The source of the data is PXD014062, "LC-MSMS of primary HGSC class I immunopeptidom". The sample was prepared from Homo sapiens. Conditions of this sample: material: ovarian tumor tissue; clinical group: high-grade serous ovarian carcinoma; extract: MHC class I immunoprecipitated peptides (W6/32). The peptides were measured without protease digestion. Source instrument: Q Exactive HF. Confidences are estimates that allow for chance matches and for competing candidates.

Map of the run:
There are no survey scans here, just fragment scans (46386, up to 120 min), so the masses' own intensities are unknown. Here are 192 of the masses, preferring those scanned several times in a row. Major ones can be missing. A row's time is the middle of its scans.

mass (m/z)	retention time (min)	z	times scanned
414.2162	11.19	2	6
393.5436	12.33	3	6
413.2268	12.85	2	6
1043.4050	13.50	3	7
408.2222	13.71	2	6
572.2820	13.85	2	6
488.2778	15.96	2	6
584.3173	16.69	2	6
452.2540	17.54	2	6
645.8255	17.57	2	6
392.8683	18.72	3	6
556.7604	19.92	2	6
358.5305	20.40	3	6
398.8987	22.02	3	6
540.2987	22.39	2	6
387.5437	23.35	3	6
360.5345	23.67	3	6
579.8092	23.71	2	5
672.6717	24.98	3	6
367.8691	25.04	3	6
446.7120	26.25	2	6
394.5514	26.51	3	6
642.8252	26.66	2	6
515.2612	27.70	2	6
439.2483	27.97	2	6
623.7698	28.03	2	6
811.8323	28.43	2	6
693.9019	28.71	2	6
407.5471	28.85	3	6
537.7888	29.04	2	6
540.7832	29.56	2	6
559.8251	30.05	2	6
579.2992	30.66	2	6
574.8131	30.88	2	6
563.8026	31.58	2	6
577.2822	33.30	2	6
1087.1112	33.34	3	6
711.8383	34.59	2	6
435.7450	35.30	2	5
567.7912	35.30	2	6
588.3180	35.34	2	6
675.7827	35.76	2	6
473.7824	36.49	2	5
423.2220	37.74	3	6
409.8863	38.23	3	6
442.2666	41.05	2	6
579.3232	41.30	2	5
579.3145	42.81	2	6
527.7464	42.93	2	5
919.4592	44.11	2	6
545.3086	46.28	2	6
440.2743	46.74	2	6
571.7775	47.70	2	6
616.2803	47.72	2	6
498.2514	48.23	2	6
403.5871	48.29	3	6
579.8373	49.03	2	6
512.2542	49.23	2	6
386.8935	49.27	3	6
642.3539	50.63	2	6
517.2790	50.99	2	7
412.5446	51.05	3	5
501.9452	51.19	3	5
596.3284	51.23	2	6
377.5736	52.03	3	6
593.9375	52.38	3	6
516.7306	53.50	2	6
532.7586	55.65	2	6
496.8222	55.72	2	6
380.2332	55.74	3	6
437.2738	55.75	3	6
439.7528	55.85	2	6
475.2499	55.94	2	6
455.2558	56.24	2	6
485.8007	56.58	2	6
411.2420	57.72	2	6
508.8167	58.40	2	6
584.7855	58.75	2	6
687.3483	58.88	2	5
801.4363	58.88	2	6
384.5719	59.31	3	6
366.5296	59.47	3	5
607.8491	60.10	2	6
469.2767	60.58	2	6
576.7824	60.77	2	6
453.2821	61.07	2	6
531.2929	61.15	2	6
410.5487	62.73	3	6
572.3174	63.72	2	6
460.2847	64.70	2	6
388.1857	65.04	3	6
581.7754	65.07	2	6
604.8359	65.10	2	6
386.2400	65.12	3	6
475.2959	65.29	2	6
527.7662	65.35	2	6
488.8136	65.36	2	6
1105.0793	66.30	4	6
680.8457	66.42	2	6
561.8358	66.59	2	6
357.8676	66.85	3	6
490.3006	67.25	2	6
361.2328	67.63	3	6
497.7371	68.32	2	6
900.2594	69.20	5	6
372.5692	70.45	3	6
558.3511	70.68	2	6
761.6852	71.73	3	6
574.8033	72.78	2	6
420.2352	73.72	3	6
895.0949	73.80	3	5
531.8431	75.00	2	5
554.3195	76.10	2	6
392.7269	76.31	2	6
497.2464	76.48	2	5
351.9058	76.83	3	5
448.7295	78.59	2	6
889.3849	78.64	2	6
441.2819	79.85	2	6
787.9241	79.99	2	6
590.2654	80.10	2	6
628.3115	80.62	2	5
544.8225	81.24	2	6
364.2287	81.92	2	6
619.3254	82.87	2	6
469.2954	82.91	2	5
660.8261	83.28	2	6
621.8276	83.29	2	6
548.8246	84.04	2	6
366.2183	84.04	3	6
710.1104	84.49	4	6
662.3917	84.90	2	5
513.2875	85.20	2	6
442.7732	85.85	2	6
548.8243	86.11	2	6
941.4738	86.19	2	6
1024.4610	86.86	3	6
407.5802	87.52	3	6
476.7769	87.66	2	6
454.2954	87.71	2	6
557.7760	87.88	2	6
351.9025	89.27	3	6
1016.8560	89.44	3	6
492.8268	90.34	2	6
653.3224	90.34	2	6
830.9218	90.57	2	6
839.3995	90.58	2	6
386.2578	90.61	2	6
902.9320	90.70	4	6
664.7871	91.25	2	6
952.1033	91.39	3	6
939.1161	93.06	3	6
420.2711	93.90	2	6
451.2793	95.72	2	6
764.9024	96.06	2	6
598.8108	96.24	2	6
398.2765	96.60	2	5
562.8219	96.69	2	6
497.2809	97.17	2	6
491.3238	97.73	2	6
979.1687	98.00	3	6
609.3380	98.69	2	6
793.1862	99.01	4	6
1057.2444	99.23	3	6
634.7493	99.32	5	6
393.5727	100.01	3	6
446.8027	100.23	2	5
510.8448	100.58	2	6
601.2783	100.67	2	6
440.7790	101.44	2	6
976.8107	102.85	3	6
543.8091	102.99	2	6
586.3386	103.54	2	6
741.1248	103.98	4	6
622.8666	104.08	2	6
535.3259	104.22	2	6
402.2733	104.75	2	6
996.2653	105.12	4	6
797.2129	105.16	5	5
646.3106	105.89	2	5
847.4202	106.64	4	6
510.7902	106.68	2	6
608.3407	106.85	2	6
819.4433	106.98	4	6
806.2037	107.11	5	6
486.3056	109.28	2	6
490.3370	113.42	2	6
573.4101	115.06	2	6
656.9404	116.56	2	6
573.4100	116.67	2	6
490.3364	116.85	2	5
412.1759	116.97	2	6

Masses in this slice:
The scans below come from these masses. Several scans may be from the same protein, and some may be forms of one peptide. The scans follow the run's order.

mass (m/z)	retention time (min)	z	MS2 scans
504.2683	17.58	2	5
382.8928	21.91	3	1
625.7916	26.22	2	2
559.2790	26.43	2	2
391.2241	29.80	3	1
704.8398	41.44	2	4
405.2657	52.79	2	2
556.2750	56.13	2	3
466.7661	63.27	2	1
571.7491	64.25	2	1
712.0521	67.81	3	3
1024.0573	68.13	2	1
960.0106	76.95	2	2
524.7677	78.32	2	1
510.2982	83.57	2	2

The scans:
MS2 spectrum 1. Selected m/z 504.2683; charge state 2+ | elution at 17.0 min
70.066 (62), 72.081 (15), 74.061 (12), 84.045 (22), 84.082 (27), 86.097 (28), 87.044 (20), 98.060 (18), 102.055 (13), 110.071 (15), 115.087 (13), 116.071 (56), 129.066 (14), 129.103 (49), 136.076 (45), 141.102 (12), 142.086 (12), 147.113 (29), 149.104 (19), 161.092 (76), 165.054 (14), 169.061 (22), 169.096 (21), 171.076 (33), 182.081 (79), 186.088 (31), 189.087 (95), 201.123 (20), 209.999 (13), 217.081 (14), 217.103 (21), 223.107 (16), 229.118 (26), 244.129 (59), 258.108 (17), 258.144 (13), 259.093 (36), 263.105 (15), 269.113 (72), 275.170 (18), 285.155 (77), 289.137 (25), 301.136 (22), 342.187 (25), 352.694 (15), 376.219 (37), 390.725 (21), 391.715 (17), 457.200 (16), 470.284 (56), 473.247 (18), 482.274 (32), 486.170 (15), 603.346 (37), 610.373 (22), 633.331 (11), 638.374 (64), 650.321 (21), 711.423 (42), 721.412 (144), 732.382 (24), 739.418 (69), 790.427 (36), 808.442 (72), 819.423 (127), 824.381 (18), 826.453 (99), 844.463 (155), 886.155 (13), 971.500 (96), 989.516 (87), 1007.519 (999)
Best hit: GQRKPATSY (secure)
Source protein: Large ribosomal subunit protein eL28 (RPL28, P46779)
Fragment assignments: b7-H2O = 721.412 | b8 = 826.453 | y1 = 182.081 | y2 = 269.113 | b8-H2O = 808.442 | b7 = 739.418 | b6 = 638.374 | imm. P = 70.066 | b4 = 470.284 | imm. Y = 136.076 | a7 = 711.423 | b2 = 186.088 | imm. K-NH3 = 84.082 | b3 = 342.187 | b2-NH3 = 169.061 | imm. Q-NH3 = 84.045 | b5-H2O++ = 275.170 | imm. T = 74.061

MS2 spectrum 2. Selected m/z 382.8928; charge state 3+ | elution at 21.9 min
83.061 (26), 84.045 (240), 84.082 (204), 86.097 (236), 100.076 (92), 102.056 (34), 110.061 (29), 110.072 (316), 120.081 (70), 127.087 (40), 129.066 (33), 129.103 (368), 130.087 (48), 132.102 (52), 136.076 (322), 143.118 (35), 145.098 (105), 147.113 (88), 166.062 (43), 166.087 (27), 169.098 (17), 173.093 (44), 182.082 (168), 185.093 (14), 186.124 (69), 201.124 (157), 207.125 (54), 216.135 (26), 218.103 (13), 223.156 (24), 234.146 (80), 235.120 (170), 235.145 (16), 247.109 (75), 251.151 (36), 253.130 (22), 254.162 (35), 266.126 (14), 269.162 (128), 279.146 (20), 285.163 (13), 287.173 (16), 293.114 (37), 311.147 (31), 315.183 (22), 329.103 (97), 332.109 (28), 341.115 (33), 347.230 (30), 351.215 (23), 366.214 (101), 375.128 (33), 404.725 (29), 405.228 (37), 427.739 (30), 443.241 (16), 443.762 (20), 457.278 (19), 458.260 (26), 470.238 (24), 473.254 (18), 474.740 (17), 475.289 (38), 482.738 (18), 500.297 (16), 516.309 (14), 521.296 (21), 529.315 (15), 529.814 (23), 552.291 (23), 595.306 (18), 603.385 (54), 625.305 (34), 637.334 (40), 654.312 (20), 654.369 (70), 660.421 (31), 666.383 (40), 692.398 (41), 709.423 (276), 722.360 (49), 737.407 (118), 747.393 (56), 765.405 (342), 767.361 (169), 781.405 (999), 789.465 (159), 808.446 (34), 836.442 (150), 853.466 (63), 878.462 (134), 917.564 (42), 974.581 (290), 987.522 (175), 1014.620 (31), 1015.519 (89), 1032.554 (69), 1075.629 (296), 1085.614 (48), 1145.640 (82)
Best hit: ATGKWKQISK (secure)
Source protein: Inositol-pentakisphosphate 2-kinase (IPPK, Q9H8X2)
Fragment assignments: y1-H2O = 129.103 | y9 = 1075.629 | y8 = 974.581 | imm. Q-NH3 = 84.045 | imm. L/I = 86.097 | imm. K-NH3 = 84.082 | y6 = 789.465 | a2 = 145.098 | y1 = 147.113 | y2 = 234.146 | b6-H2O = 654.369 | y5 = 603.385 | y1-NH3 = 130.087 | b2 = 173.093 | y7 = 917.564 | y4 = 475.289 | y3 = 347.230 | y2-H2O = 216.135 | y4-NH3 = 458.260 | y4-H2O = 457.278 | y9-H2O++ = 529.315
Probably co-isolated: RPRQQDPHL, charge 3, m/z 382.88; its peaks: y1 = 132.102 | b2 = 254.162 | y2 = 269.162 | y3 = 366.214 | b5 = 666.383 | b6 = 781.405 | b7 = 878.462 | b8 = 1015.519

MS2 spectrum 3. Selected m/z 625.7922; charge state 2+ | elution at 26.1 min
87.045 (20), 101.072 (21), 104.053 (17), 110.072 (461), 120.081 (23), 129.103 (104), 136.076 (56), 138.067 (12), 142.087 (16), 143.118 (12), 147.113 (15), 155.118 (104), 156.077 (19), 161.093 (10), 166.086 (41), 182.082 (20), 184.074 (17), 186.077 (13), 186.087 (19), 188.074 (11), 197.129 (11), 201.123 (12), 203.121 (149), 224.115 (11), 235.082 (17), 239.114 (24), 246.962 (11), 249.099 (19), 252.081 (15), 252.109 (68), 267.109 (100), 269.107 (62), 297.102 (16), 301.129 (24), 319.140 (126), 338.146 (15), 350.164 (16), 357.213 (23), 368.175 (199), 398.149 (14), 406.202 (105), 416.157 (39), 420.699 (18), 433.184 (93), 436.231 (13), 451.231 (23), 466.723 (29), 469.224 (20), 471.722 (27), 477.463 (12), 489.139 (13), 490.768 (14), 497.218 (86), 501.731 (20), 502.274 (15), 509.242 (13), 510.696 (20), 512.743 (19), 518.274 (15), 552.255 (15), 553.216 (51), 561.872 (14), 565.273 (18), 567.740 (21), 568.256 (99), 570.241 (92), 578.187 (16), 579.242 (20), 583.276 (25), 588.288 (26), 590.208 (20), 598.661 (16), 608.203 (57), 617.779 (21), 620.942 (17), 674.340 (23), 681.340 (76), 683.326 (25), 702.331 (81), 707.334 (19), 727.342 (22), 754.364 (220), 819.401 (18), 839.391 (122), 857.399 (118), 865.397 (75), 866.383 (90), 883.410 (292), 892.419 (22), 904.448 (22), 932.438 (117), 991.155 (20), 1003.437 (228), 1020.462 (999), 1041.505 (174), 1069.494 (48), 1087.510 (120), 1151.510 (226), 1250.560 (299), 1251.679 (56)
Best hit: VMHEALHNHY (secure)
Source protein: Immunoglobulin gamma-1 heavy chain (P0DOX5) (or a close relative)
Fragment assignments: y8 = 1020.462 | imm. H = 110.072 | y7 = 883.410 | y8-NH3 = 1003.437 | y9 = 1151.510 | y6 = 754.364 | b3 = 368.175 | a9 = 1041.505 | a2 = 203.121 | y2 = 319.140 | b8 = 932.438 | int. HE = 267.109 | b5 = 568.256 | y3 = 433.184 | y4 = 570.241 | y7-NH3 = 866.383 | b4 = 497.218 | b6 = 681.340 | y7-H2O = 865.397 | int. HN = 252.109 | int. MH = 269.107 | imm. Y = 136.076 | y4-NH3 = 553.216 | b9 = 1069.494 | y3-NH3 = 416.157 | b8++ = 466.723 | y5 = 683.326 | int. HE-CO = 239.114 | y2-H2O = 301.129 | int. HEAL = 451.231 | a8 = 904.448 | y9-NH3++ = 567.740 | y8-H2O++ = 501.731 | y1 = 182.082 | a4 = 469.224 | int. HE-H2O = 249.099 | imm. M = 104.053 | b3-H2O = 350.164 | int. HEA = 338.146 | int. MHE = 398.149 | int. ALHN = 436.231 | int. HN-CO = 224.115

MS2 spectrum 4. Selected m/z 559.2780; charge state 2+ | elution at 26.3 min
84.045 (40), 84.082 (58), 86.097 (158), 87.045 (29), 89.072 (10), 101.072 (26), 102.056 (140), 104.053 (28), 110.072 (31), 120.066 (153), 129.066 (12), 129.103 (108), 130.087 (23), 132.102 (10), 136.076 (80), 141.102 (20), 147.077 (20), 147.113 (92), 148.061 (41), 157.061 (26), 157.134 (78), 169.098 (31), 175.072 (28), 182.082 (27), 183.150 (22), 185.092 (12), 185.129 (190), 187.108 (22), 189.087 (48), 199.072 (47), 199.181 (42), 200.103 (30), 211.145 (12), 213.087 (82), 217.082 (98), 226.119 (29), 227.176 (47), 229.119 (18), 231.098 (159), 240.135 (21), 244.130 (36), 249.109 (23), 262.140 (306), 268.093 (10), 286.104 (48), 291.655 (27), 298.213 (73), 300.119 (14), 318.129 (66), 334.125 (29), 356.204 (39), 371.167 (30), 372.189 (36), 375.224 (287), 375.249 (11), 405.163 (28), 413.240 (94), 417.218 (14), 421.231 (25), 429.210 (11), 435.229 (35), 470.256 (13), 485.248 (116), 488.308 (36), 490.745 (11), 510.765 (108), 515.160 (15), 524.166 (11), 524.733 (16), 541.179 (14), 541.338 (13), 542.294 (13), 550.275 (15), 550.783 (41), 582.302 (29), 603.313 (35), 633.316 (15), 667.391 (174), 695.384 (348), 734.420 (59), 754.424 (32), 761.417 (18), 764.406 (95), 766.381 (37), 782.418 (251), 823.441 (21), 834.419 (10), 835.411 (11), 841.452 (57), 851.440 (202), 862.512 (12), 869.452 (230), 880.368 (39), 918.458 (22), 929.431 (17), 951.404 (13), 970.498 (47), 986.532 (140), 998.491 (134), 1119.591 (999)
Best hit: AQREPLSSET (secure)
Source protein: Putative PIP5K1A and PSMD4-like protein (PIPSL, A2A3N6) (or a close relative)
Fragment assignments: b6 = 695.384 | b7 = 782.418 | b8 = 869.452 | b8-H2O = 851.440 | a6 = 667.391 | y2-H2O = 231.098 | imm. L/I = 86.097 | y1 = 120.066 | y1-H2O = 102.056 | b9 = 998.491 | b4 = 485.248 | b7-H2O = 764.406 | y3-H2O = 318.129 | a8 = 841.452 | a9 = 970.498 | imm. E-H2O = 84.045 | b3 = 356.204 | b8++ = 435.229 | a7 = 754.424 | b2 = 200.103 | b5 = 582.302 | y4-H2O = 405.163 | b5++ = 291.655 | imm. Q = 101.072 | y2 = 249.109 | y8 = 918.458 | y6 = 633.316 | parent-H2O++ = 550.275 | b9-H2O++ = 490.745

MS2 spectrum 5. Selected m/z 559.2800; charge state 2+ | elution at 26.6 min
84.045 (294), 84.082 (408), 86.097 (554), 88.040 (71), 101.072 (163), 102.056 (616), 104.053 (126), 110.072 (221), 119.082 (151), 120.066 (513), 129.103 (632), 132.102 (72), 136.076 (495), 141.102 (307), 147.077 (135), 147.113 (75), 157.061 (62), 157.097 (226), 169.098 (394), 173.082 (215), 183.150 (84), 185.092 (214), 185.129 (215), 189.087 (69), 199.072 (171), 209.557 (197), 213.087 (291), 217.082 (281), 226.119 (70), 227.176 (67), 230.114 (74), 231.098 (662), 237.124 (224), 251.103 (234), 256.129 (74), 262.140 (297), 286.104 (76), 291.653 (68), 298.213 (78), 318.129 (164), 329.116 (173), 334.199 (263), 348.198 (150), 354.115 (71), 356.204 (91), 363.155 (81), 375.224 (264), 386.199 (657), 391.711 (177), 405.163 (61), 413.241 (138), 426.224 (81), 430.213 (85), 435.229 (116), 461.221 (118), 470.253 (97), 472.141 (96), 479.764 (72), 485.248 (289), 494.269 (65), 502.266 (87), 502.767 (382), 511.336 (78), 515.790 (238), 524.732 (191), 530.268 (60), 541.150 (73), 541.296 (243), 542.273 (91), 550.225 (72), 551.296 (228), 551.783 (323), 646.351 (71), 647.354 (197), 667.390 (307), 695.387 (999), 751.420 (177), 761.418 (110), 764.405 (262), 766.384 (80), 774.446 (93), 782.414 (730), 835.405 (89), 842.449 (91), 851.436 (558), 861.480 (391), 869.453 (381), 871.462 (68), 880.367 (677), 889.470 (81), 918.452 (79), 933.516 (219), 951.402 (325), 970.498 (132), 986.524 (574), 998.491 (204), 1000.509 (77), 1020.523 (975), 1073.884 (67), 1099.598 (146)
The same precursor as scan 4 and at about the same time. Recurring here: that scan's b5++, b6, b7, b8, b8++, b9, y1 and y8.
Best hit: AQREPLSSET (secure)
Source protein: Putative PIP5K1A and PSMD4-like protein (PIPSL, A2A3N6) (or a close relative)
Fragment assignments: b6 = 695.387 | b7 = 782.414 | y2-H2O = 231.098 | y1-H2O = 102.056 | b8-H2O = 851.436 | imm. L/I = 86.097 | y1 = 120.066 | b8 = 869.453 | a6 = 667.390 | imm. E-H2O = 84.045 | b4 = 485.248 | b7-H2O = 764.405 | b9 = 998.491 | b7++ = 391.711 | y3-H2O = 318.129 | imm. Q = 101.072 | b6++ = 348.198 | a9 = 970.498 | b8++ = 435.229 | b3 = 356.204 | b8-H2O++ = 426.224 | y8 = 918.452 | b5++ = 291.653 | y4-H2O = 405.163
Probably co-isolated: SPASKAARESL, charge 2, m/z 558.80; its peaks: y1 = 132.102 | b2 = 185.092 | b3 = 256.129 | y6 = 646.351 | y7 = 774.446 | y8 = 861.480

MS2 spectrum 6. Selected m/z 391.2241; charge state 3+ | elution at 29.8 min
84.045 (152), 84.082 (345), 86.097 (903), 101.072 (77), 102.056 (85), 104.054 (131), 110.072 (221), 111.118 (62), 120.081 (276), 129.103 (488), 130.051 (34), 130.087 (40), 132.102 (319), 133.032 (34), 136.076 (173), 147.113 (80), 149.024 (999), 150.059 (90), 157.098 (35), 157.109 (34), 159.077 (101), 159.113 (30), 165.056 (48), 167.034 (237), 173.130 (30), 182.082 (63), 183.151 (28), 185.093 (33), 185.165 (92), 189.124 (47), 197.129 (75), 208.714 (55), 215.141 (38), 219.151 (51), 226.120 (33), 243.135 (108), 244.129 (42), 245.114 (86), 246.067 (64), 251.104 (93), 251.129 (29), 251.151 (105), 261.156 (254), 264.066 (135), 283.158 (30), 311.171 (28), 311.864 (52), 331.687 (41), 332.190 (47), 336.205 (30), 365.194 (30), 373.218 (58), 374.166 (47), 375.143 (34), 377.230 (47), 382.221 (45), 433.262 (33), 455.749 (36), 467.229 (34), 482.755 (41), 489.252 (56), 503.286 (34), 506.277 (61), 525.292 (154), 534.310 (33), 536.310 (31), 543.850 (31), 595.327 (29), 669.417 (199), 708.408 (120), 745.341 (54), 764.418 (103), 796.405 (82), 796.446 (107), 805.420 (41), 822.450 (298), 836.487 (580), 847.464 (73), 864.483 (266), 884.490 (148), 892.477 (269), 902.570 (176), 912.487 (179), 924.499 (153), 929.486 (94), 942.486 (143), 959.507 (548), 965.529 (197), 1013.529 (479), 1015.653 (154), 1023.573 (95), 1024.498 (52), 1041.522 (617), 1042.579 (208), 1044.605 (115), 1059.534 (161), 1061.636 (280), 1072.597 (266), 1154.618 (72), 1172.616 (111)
Best hit: VLHNLKERY (secure)
Source protein: Myosin-9 (MYH9, P35579)
Fragment assignments: imm. L/I = 86.097 | y7 = 959.507 | imm. K-NH3 = 84.082 | y6 = 822.450 | y8 = 1072.597 | imm. H = 110.072 | imm. Y = 136.076 | imm. E-H2O = 84.045 | y7-NH3 = 942.486 | y5 = 708.408 | a2 = 185.165 | imm. E = 102.056 | y1 = 182.082 | y6-NH3 = 805.420 | y3 = 467.229 | int. LHN = 365.194 | y4 = 595.327

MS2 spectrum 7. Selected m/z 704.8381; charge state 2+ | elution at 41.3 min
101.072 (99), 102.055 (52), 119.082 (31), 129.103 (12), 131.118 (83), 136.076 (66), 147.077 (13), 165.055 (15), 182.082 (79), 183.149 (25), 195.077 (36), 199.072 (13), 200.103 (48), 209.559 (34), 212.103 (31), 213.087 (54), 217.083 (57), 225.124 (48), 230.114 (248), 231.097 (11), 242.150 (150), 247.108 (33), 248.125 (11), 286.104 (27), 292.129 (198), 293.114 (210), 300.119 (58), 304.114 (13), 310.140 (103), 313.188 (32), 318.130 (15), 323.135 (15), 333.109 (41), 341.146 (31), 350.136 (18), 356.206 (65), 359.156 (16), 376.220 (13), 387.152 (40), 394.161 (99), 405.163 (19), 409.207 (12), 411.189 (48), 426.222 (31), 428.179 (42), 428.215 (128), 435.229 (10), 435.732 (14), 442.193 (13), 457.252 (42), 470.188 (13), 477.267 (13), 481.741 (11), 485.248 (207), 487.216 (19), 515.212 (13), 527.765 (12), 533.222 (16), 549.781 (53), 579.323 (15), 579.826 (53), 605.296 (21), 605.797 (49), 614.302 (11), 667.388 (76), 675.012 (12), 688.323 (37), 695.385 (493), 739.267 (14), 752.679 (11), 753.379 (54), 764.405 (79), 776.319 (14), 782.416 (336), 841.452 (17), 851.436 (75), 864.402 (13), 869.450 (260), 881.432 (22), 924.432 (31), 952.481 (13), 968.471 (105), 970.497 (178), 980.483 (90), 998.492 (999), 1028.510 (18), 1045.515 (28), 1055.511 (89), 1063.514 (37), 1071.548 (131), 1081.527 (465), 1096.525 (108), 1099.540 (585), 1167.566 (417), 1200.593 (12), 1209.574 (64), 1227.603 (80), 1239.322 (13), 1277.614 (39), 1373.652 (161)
Relative to scan 5, this peptide measures about 291.12 Da heavier. Recurring here: that scan's b3, b4, b6, b7, b8, b8++ and b9. Shifted by that mass: scan 5's y1 to 411.189 (y3 here), y8 to 1209.574 (y10 here).
Best hit: AQREPLSSETQY (secure)
Source protein: Putative PIP5K1A and PSMD4-like protein (PIPSL, A2A3N6) (or a close relative)
Fragment assignments: b9 = 998.492 | b10 = 1099.540 | b6 = 695.385 | b10-H2O = 1081.527 | b7 = 782.416 | b8 = 869.450 | int. TQ = 230.114 | y2-NH3 = 293.114 | b4 = 485.248 | y2-H2O = 292.129 | a9 = 970.497 | a10 = 1071.548 | y2 = 310.140 | imm. Q = 101.072 | y3-NH3 = 394.161 | b9-H2O = 980.483 | b11 = 1227.603 | y1 = 182.082 | b7-H2O = 764.405 | a6 = 667.388 | b8-H2O = 851.436 | imm. Y = 136.076 | b3 = 356.206 | y10 = 1209.574 | int. SET-H2O = 300.119 | int. SE = 217.083 | int. ET-H2O = 213.087 | imm. E = 102.055 | b2 = 200.103 | y3 = 411.189 | a4 = 457.252 | y8 = 924.432 | int. ETQ-H2O = 341.146 | b8-H2O++ = 426.222 | int. TQ-H2O = 212.103 | int. SSE-H2O = 286.104 | y10++ = 605.296 | int. SSET = 405.163 | a8 = 841.452 | int. ETQ = 359.156 | int. SET = 318.130 | int. SE-H2O = 199.072 | int. SSE = 304.114 | int. ET = 231.097 | b11++ = 614.302 | b8++ = 435.229

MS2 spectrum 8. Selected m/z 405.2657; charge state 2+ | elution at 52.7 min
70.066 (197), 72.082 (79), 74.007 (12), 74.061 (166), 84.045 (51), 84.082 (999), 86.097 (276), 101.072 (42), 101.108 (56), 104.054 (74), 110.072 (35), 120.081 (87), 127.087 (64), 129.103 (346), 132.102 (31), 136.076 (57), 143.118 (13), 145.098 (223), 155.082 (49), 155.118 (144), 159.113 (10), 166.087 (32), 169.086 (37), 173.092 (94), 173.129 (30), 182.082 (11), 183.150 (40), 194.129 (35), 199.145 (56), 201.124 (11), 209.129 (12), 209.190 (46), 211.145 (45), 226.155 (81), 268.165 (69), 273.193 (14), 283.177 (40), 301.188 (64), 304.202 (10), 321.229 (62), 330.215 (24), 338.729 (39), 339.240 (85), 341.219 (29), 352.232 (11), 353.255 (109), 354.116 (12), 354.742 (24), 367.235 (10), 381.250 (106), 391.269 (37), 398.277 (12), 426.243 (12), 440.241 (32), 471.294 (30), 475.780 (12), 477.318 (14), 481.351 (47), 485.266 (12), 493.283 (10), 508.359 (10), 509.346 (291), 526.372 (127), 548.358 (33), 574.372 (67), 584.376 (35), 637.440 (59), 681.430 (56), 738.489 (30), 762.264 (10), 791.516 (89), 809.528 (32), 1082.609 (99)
Best hit: KPLGLKGP (probable)
Source protein: Protein FAM83G (FAM83G, A6ND36)
Fragment assignments: imm. K-NH3 = 84.082 | b5 = 509.346 | imm. L/I = 86.097 | imm. P = 70.066 | int. PLGL = 381.250 | y2 = 173.092 | b3 = 339.240 | b2 = 226.155 | int. PLG = 268.165 | y3 = 301.188 | b3-H2O = 321.229 | b6 = 637.440 | a1 = 101.108 | y7 = 681.430 | y2-H2O = 155.082 | a5 = 481.351 | y3-H2O = 283.177 | b7-H2O++ = 338.729 | y6 = 584.376 | parent = 809.528 | y5 = 471.294 | y7++ = 341.219 | b2-NH3 = 209.129

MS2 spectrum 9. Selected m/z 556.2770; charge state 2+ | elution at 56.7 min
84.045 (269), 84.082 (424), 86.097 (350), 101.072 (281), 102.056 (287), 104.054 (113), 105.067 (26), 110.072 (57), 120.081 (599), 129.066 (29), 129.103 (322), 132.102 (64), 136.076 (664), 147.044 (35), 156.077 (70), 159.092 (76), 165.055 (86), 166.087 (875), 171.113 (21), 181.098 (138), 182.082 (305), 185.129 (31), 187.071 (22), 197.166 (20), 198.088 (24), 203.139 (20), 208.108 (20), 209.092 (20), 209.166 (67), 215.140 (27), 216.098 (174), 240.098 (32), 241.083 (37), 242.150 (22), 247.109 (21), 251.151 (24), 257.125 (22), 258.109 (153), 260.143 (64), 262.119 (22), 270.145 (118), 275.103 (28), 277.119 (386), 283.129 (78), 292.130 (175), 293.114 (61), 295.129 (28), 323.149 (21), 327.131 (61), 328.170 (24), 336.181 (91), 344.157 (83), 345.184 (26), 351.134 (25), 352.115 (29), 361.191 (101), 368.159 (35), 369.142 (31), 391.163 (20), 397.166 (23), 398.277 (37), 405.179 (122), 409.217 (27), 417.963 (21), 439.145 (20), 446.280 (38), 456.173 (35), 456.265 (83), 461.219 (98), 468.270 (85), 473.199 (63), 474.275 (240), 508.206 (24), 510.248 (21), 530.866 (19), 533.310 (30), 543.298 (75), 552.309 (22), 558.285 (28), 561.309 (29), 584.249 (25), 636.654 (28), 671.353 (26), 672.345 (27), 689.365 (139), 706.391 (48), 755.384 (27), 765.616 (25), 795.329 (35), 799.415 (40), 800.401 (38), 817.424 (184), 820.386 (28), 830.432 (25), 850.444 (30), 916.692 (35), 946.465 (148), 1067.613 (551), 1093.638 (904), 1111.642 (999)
Best hit: KMTISQQEF (secure)
Source protein: Putative PIP5K1A and PSMD4-like protein (PIPSL, A2A3N6) (or a close relative)
Fragment assignments: y1 = 166.087 | imm. F = 120.081 | imm. K-NH3 = 84.082 | y2-H2O = 277.119 | imm. L/I = 86.097 | imm. E = 102.056 | imm. Q = 101.072 | imm. E-H2O = 84.045 | b4 = 474.275 | b7 = 817.424 | b8 = 946.465 | b6 = 689.365 | y3-H2O = 405.179 | imm. M = 104.054 | b3 = 361.191 | b6-H2O++ = 336.181 | b4-H2O = 456.265 | int. SQQ = 344.157 | b5-H2O = 543.298 | b2 = 260.143 | int. SQQE = 473.199 | b7-H2O = 799.415 | a4 = 446.280 | b7-NH3 = 800.401 | a5 = 533.310 | b5 = 561.309 | y2 = 295.129 | b7++ = 409.217 | b6-NH3 = 672.345 | b6-H2O = 671.353 | b6++ = 345.184

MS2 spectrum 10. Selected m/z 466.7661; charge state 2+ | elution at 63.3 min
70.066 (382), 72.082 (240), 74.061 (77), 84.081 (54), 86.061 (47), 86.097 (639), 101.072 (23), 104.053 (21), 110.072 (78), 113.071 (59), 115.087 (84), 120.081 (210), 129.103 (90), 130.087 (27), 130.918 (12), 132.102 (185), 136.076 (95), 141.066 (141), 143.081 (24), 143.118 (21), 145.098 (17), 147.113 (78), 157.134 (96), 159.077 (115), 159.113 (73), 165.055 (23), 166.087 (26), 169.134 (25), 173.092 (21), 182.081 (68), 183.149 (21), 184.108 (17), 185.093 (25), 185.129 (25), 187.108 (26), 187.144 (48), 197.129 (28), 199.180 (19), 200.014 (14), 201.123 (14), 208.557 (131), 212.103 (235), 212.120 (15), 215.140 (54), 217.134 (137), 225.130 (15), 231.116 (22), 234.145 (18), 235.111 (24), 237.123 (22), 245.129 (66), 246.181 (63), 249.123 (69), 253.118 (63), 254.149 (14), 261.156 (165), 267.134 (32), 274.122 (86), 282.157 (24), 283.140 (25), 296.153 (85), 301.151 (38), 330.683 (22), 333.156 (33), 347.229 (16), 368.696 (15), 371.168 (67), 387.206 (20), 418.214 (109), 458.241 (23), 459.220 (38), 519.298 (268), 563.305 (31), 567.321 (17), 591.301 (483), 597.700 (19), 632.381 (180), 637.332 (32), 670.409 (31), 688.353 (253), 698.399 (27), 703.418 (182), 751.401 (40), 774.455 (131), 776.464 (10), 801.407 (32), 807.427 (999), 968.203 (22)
Best hit: GTAALGCLVK (secure)
Source protein: Immunoglobulin gamma-1 heavy chain (P0DOX5) (or a close relative)
Fragment assignments: imm. L/I = 86.097 | y5 = 519.298 | imm. V = 72.082 | b3-H2O = 212.103 | y7 = 703.418 | y6 = 632.381 | b2-H2O = 141.066 | y8 = 774.455 | b2 = 159.077 | y1-H2O = 129.103 | int. LGC = 274.122 | y1 = 147.113 | imm. T = 74.061 | y2 = 246.181 | imm. K-NH3 = 84.081 | b4 = 301.151 | y1-NH3 = 130.087 | b4-H2O = 283.140 | int. LGCL = 387.206

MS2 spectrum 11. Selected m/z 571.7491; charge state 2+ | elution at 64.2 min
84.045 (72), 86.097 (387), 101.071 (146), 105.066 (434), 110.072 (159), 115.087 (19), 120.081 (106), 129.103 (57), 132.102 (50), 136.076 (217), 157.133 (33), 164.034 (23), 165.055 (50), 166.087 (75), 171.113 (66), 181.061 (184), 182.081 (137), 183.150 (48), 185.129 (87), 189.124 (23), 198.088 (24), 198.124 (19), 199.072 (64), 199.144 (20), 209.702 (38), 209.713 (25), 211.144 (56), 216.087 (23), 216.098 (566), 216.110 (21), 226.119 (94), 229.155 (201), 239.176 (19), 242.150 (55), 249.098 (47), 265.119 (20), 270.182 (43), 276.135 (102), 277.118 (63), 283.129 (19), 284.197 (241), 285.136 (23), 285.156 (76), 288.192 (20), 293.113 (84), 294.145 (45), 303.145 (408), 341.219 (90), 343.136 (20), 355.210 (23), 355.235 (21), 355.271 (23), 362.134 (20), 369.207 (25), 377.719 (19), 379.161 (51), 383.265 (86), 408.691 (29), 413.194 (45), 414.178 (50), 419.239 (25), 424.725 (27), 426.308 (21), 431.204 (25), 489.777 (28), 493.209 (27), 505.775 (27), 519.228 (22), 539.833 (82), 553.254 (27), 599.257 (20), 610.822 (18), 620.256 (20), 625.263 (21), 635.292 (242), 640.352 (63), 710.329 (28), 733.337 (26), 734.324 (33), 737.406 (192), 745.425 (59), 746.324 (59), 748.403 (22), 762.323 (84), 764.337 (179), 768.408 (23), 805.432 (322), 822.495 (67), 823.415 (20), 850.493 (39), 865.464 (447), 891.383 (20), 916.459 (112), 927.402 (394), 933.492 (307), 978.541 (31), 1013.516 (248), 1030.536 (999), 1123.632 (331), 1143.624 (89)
Best hit: SQYEGFQHF (secure)
Source protein: Sorting nexin-33 (SNX33, Q8WV41)
Fragment assignments: b2 = 216.098 | y2 = 303.145 | y7 = 927.402 | y5 = 635.292 | imm. Y = 136.076 | y6 = 764.337 | imm. H = 110.072 | imm. Q = 101.071 | imm. F = 120.081 | y1 = 166.087 | imm. E-H2O = 84.045 | b2-NH3 = 199.072 | y6-H2O = 746.324 | b3 = 379.161 | y3-NH3 = 414.178 | y3-H2O = 413.194 | y3 = 431.204 | b2-H2O = 198.088 | y2-H2O = 285.136 | y8-H2O++ = 519.228 | b3-NH3 = 362.134
Probably co-isolated: IPQGGRGAIQF, charge 2, m/z 572.32; its peaks: b2 = 211.144 | y2 = 294.145 | b8 = 737.406 | y8 = 805.432 | b9 = 850.493 | y9 = 933.492

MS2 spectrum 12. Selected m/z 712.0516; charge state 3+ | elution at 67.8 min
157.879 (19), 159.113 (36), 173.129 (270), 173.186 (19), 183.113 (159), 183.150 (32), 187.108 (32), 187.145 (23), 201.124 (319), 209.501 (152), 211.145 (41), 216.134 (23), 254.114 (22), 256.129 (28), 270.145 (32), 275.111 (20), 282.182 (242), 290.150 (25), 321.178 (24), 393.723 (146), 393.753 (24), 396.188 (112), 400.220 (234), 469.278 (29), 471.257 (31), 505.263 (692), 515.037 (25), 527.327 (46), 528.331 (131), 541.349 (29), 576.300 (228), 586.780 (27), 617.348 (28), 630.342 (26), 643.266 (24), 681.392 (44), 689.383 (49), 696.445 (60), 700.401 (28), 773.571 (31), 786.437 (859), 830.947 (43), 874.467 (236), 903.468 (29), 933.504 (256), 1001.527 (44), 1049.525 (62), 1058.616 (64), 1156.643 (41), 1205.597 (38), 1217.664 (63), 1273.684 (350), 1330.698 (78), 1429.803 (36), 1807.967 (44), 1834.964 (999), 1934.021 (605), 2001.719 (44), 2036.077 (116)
Best hit: VTVSSASTKGPSVFPLAPSSKS (secure)
Source protein: Immunoglobulin gamma-1 heavy chain (P0DOX5)
Fragment assignments: y19 = 1834.964 | y8 = 786.437 | y5 = 505.263 | y20 = 1934.021 | y13 = 1273.684 | b2 = 201.124 | a2 = 173.129 | y9 = 933.504 | b3-H2O = 282.182 | y18++ = 874.467 | int. PSSK = 400.220 | y6 = 576.300 | b2-H2O = 183.113 | y8++ = 393.723 | b14-H2O = 1330.698 | y7 = 689.383 | y17++ = 830.947 | int. PL = 211.145 | int. VS-CO = 159.113 | int. VS = 187.108 | int. PL-CO = 183.150 | int. APS = 256.129 | y3 = 321.178 | y2-H2O = 216.134

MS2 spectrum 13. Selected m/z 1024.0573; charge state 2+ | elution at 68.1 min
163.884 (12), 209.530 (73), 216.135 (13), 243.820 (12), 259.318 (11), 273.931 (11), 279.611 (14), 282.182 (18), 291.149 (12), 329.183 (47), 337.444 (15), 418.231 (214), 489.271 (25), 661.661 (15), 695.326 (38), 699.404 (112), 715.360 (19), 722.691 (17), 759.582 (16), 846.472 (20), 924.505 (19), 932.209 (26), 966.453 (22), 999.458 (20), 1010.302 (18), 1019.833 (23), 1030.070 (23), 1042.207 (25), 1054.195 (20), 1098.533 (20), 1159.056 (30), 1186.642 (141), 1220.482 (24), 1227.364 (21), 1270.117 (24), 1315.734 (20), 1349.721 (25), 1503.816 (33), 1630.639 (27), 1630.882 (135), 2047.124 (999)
Against scan 12, this peptide measures about 87.03 Da lighter. Shifted by that mass: scan 12's y5 to 418.231 (y4 here), y6 to 489.271 (y5 here), y8 to 699.404 (y7 here), y9 to 846.472 (y8 here), y13 to 1186.642 (y12 here).
Best hit: VTVSSASTKGPSVFPLAPSSK (probable)
Source protein: Immunoglobulin gamma-1 heavy chain (P0DOX5)
Fragment assignments: y4 = 418.231 | y12 = 1186.642 | y7 = 699.404 | y5 = 489.271 | y8 = 846.472 | b8-H2O = 715.360 | b3-H2O = 282.182 | y2-H2O = 216.135

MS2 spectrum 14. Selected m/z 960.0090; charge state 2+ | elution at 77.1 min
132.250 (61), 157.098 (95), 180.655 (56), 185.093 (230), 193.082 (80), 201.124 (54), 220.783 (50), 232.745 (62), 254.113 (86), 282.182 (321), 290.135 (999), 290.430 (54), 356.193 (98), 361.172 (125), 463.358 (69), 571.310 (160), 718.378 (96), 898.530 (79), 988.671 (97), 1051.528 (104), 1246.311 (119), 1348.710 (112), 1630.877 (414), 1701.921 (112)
Against scan 13, the neutral mass is about 128.10 Da lighter. Shifted by that mass: that scan's y4 to 290.135 (y3 here), y5 to 361.172 (y4 here), y7 to 571.310 (y6 here), y8 to 718.378 (y7 here).
Best hit: VTVSSASTKGPSVFPLAPSS (probable)
Source protein: Immunoglobulin gamma-1 heavy chain (P0DOX5)
Fragment assignments: y3 = 290.135 | b3-H2O = 282.182 | int. PS = 185.093 | y6 = 571.310 | y4 = 361.172 | b14 = 1348.710 | y7 = 718.378 | int. PS-CO = 157.098 | y2 = 193.082 | b2 = 201.124

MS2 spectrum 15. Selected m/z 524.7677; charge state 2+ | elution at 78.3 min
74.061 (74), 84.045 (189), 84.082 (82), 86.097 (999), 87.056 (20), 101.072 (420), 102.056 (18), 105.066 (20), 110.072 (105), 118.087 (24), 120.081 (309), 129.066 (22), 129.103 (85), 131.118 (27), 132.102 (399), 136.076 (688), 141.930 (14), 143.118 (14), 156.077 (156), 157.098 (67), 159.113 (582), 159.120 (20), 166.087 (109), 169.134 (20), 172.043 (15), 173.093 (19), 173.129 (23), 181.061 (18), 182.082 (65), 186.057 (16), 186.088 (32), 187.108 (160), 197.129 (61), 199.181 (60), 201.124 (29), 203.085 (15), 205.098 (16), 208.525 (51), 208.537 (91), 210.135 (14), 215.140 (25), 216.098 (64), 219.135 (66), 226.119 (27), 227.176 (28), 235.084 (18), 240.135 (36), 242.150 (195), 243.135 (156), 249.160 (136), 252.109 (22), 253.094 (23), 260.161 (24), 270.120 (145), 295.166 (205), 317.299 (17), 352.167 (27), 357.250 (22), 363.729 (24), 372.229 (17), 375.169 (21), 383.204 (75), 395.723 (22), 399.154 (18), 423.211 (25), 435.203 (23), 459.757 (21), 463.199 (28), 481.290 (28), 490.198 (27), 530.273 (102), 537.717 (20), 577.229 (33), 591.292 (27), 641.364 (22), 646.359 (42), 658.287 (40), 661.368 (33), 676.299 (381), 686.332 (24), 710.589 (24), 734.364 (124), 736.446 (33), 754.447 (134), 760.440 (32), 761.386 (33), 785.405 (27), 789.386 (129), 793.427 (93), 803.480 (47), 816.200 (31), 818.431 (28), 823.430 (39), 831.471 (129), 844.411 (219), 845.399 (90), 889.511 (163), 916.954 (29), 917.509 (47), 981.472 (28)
Best hit: KMDDSVLQL (probable)
Source protein: Sorting nexin-33 (SNX33, Q8WV41)
Fragment assignments: imm. L/I = 86.097 | imm. Q = 101.072 | y1 = 132.102 | b6 = 676.299 | y2-H2O = 242.150 | imm. Q-NH3 = 84.045 | y2-NH3 = 243.135 | b7 = 789.386 | imm. K-NH3 = 84.082 | b6-H2O = 658.287 | a7 = 761.386 | b5 = 577.229 | b4 = 490.198 | y2 = 260.161 | b3 = 375.169

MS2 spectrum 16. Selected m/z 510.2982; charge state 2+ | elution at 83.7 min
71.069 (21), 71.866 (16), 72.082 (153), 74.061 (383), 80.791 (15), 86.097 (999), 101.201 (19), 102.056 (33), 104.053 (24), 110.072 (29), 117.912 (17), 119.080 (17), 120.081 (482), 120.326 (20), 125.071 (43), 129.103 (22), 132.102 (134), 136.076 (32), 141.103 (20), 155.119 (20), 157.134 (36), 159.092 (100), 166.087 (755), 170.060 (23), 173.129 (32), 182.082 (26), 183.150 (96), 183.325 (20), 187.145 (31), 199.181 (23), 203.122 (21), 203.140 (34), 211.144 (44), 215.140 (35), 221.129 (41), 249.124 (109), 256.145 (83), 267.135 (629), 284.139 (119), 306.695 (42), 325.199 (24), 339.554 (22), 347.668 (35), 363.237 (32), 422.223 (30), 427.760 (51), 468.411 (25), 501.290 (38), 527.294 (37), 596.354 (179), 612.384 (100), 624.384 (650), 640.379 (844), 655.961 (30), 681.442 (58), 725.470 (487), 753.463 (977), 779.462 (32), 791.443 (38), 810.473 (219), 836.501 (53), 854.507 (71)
Best hit: TPRATLITF (probable)
Source protein: Cation-independent mannose-6-phosphate receptor (IGF2R, P11717)
Fragment assignments: imm. L/I = 86.097 | b7 = 753.463 | b6 = 640.379 | y1 = 166.087 | y2 = 267.135 | a7 = 725.470 | imm. F = 120.081 | a1 = 74.061 | y2-H2O = 249.124 | a6 = 612.384 | b8 = 854.507 | b8-H2O = 836.501 | b8++ = 427.760 | parent-H2O++ = 501.290 | b5 = 527.294 | int. TL = 215.140 | int. TL-CO = 187.145 | int. PRA = 325.199

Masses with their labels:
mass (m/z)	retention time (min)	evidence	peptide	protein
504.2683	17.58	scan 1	GQRKPATSY	RPL28
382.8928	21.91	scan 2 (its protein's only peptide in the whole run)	ATGKWKQISK	IPPK (rests on one peptide)
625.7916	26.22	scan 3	VMHEALHNHY	Immunoglobulin gamma-1 heavy chain (P0DOX5) (or a close relative)
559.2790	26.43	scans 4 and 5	AQREPLSSET	PIPSL (or a close relative)
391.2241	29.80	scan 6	VLHNLKERY	MYH9
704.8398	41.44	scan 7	AQREPLSSETQY	PIPSL (or a close relative)
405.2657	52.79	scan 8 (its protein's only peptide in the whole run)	KPLGLKGP	FAM83G (rests on one peptide)
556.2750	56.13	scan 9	KMTISQQEF	PIPSL (or a close relative)
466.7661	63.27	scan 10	GTAALGCLVK	Immunoglobulin gamma-1 heavy chain (P0DOX5) (or a close relative)
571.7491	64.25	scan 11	SQYEGFQHF	SNX33
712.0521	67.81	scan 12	VTVSSASTKGPSVFPLAPSSKS	Immunoglobulin gamma-1 heavy chain (P0DOX5)
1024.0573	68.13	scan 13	VTVSSASTKGPSVFPLAPSSK	Immunoglobulin gamma-1 heavy chain (P0DOX5)
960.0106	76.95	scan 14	VTVSSASTKGPSVFPLAPSS	Immunoglobulin gamma-1 heavy chain (P0DOX5)
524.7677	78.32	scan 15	KMDDSVLQL	SNX33
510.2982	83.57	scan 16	TPRATLITF	IGF2R

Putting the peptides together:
- Scans 3, 10, 12, 13 and 14: 5 peptides of Immunoglobulin gamma-1 heavy chain (P0DOX5). These scans cover residues 115-136, 140-149 and 429-438 of its 449 residues. 2 of the peptides could also come from a close relative.
- Scans 4, 5, 7 and 9: 3 peptides of Putative PIP5K1A and PSMD4-like protein (PIPSL, A2A3N6). These scans cover residues 282-293 and 747-755 of its 862 residues. Each could also come from a close relative.
- Scans 11 and 15: 2 peptides of Sorting nexin-33 (SNX33, Q8WV41). These scans cover residues 324-332 and 387-395 of its 574 residues.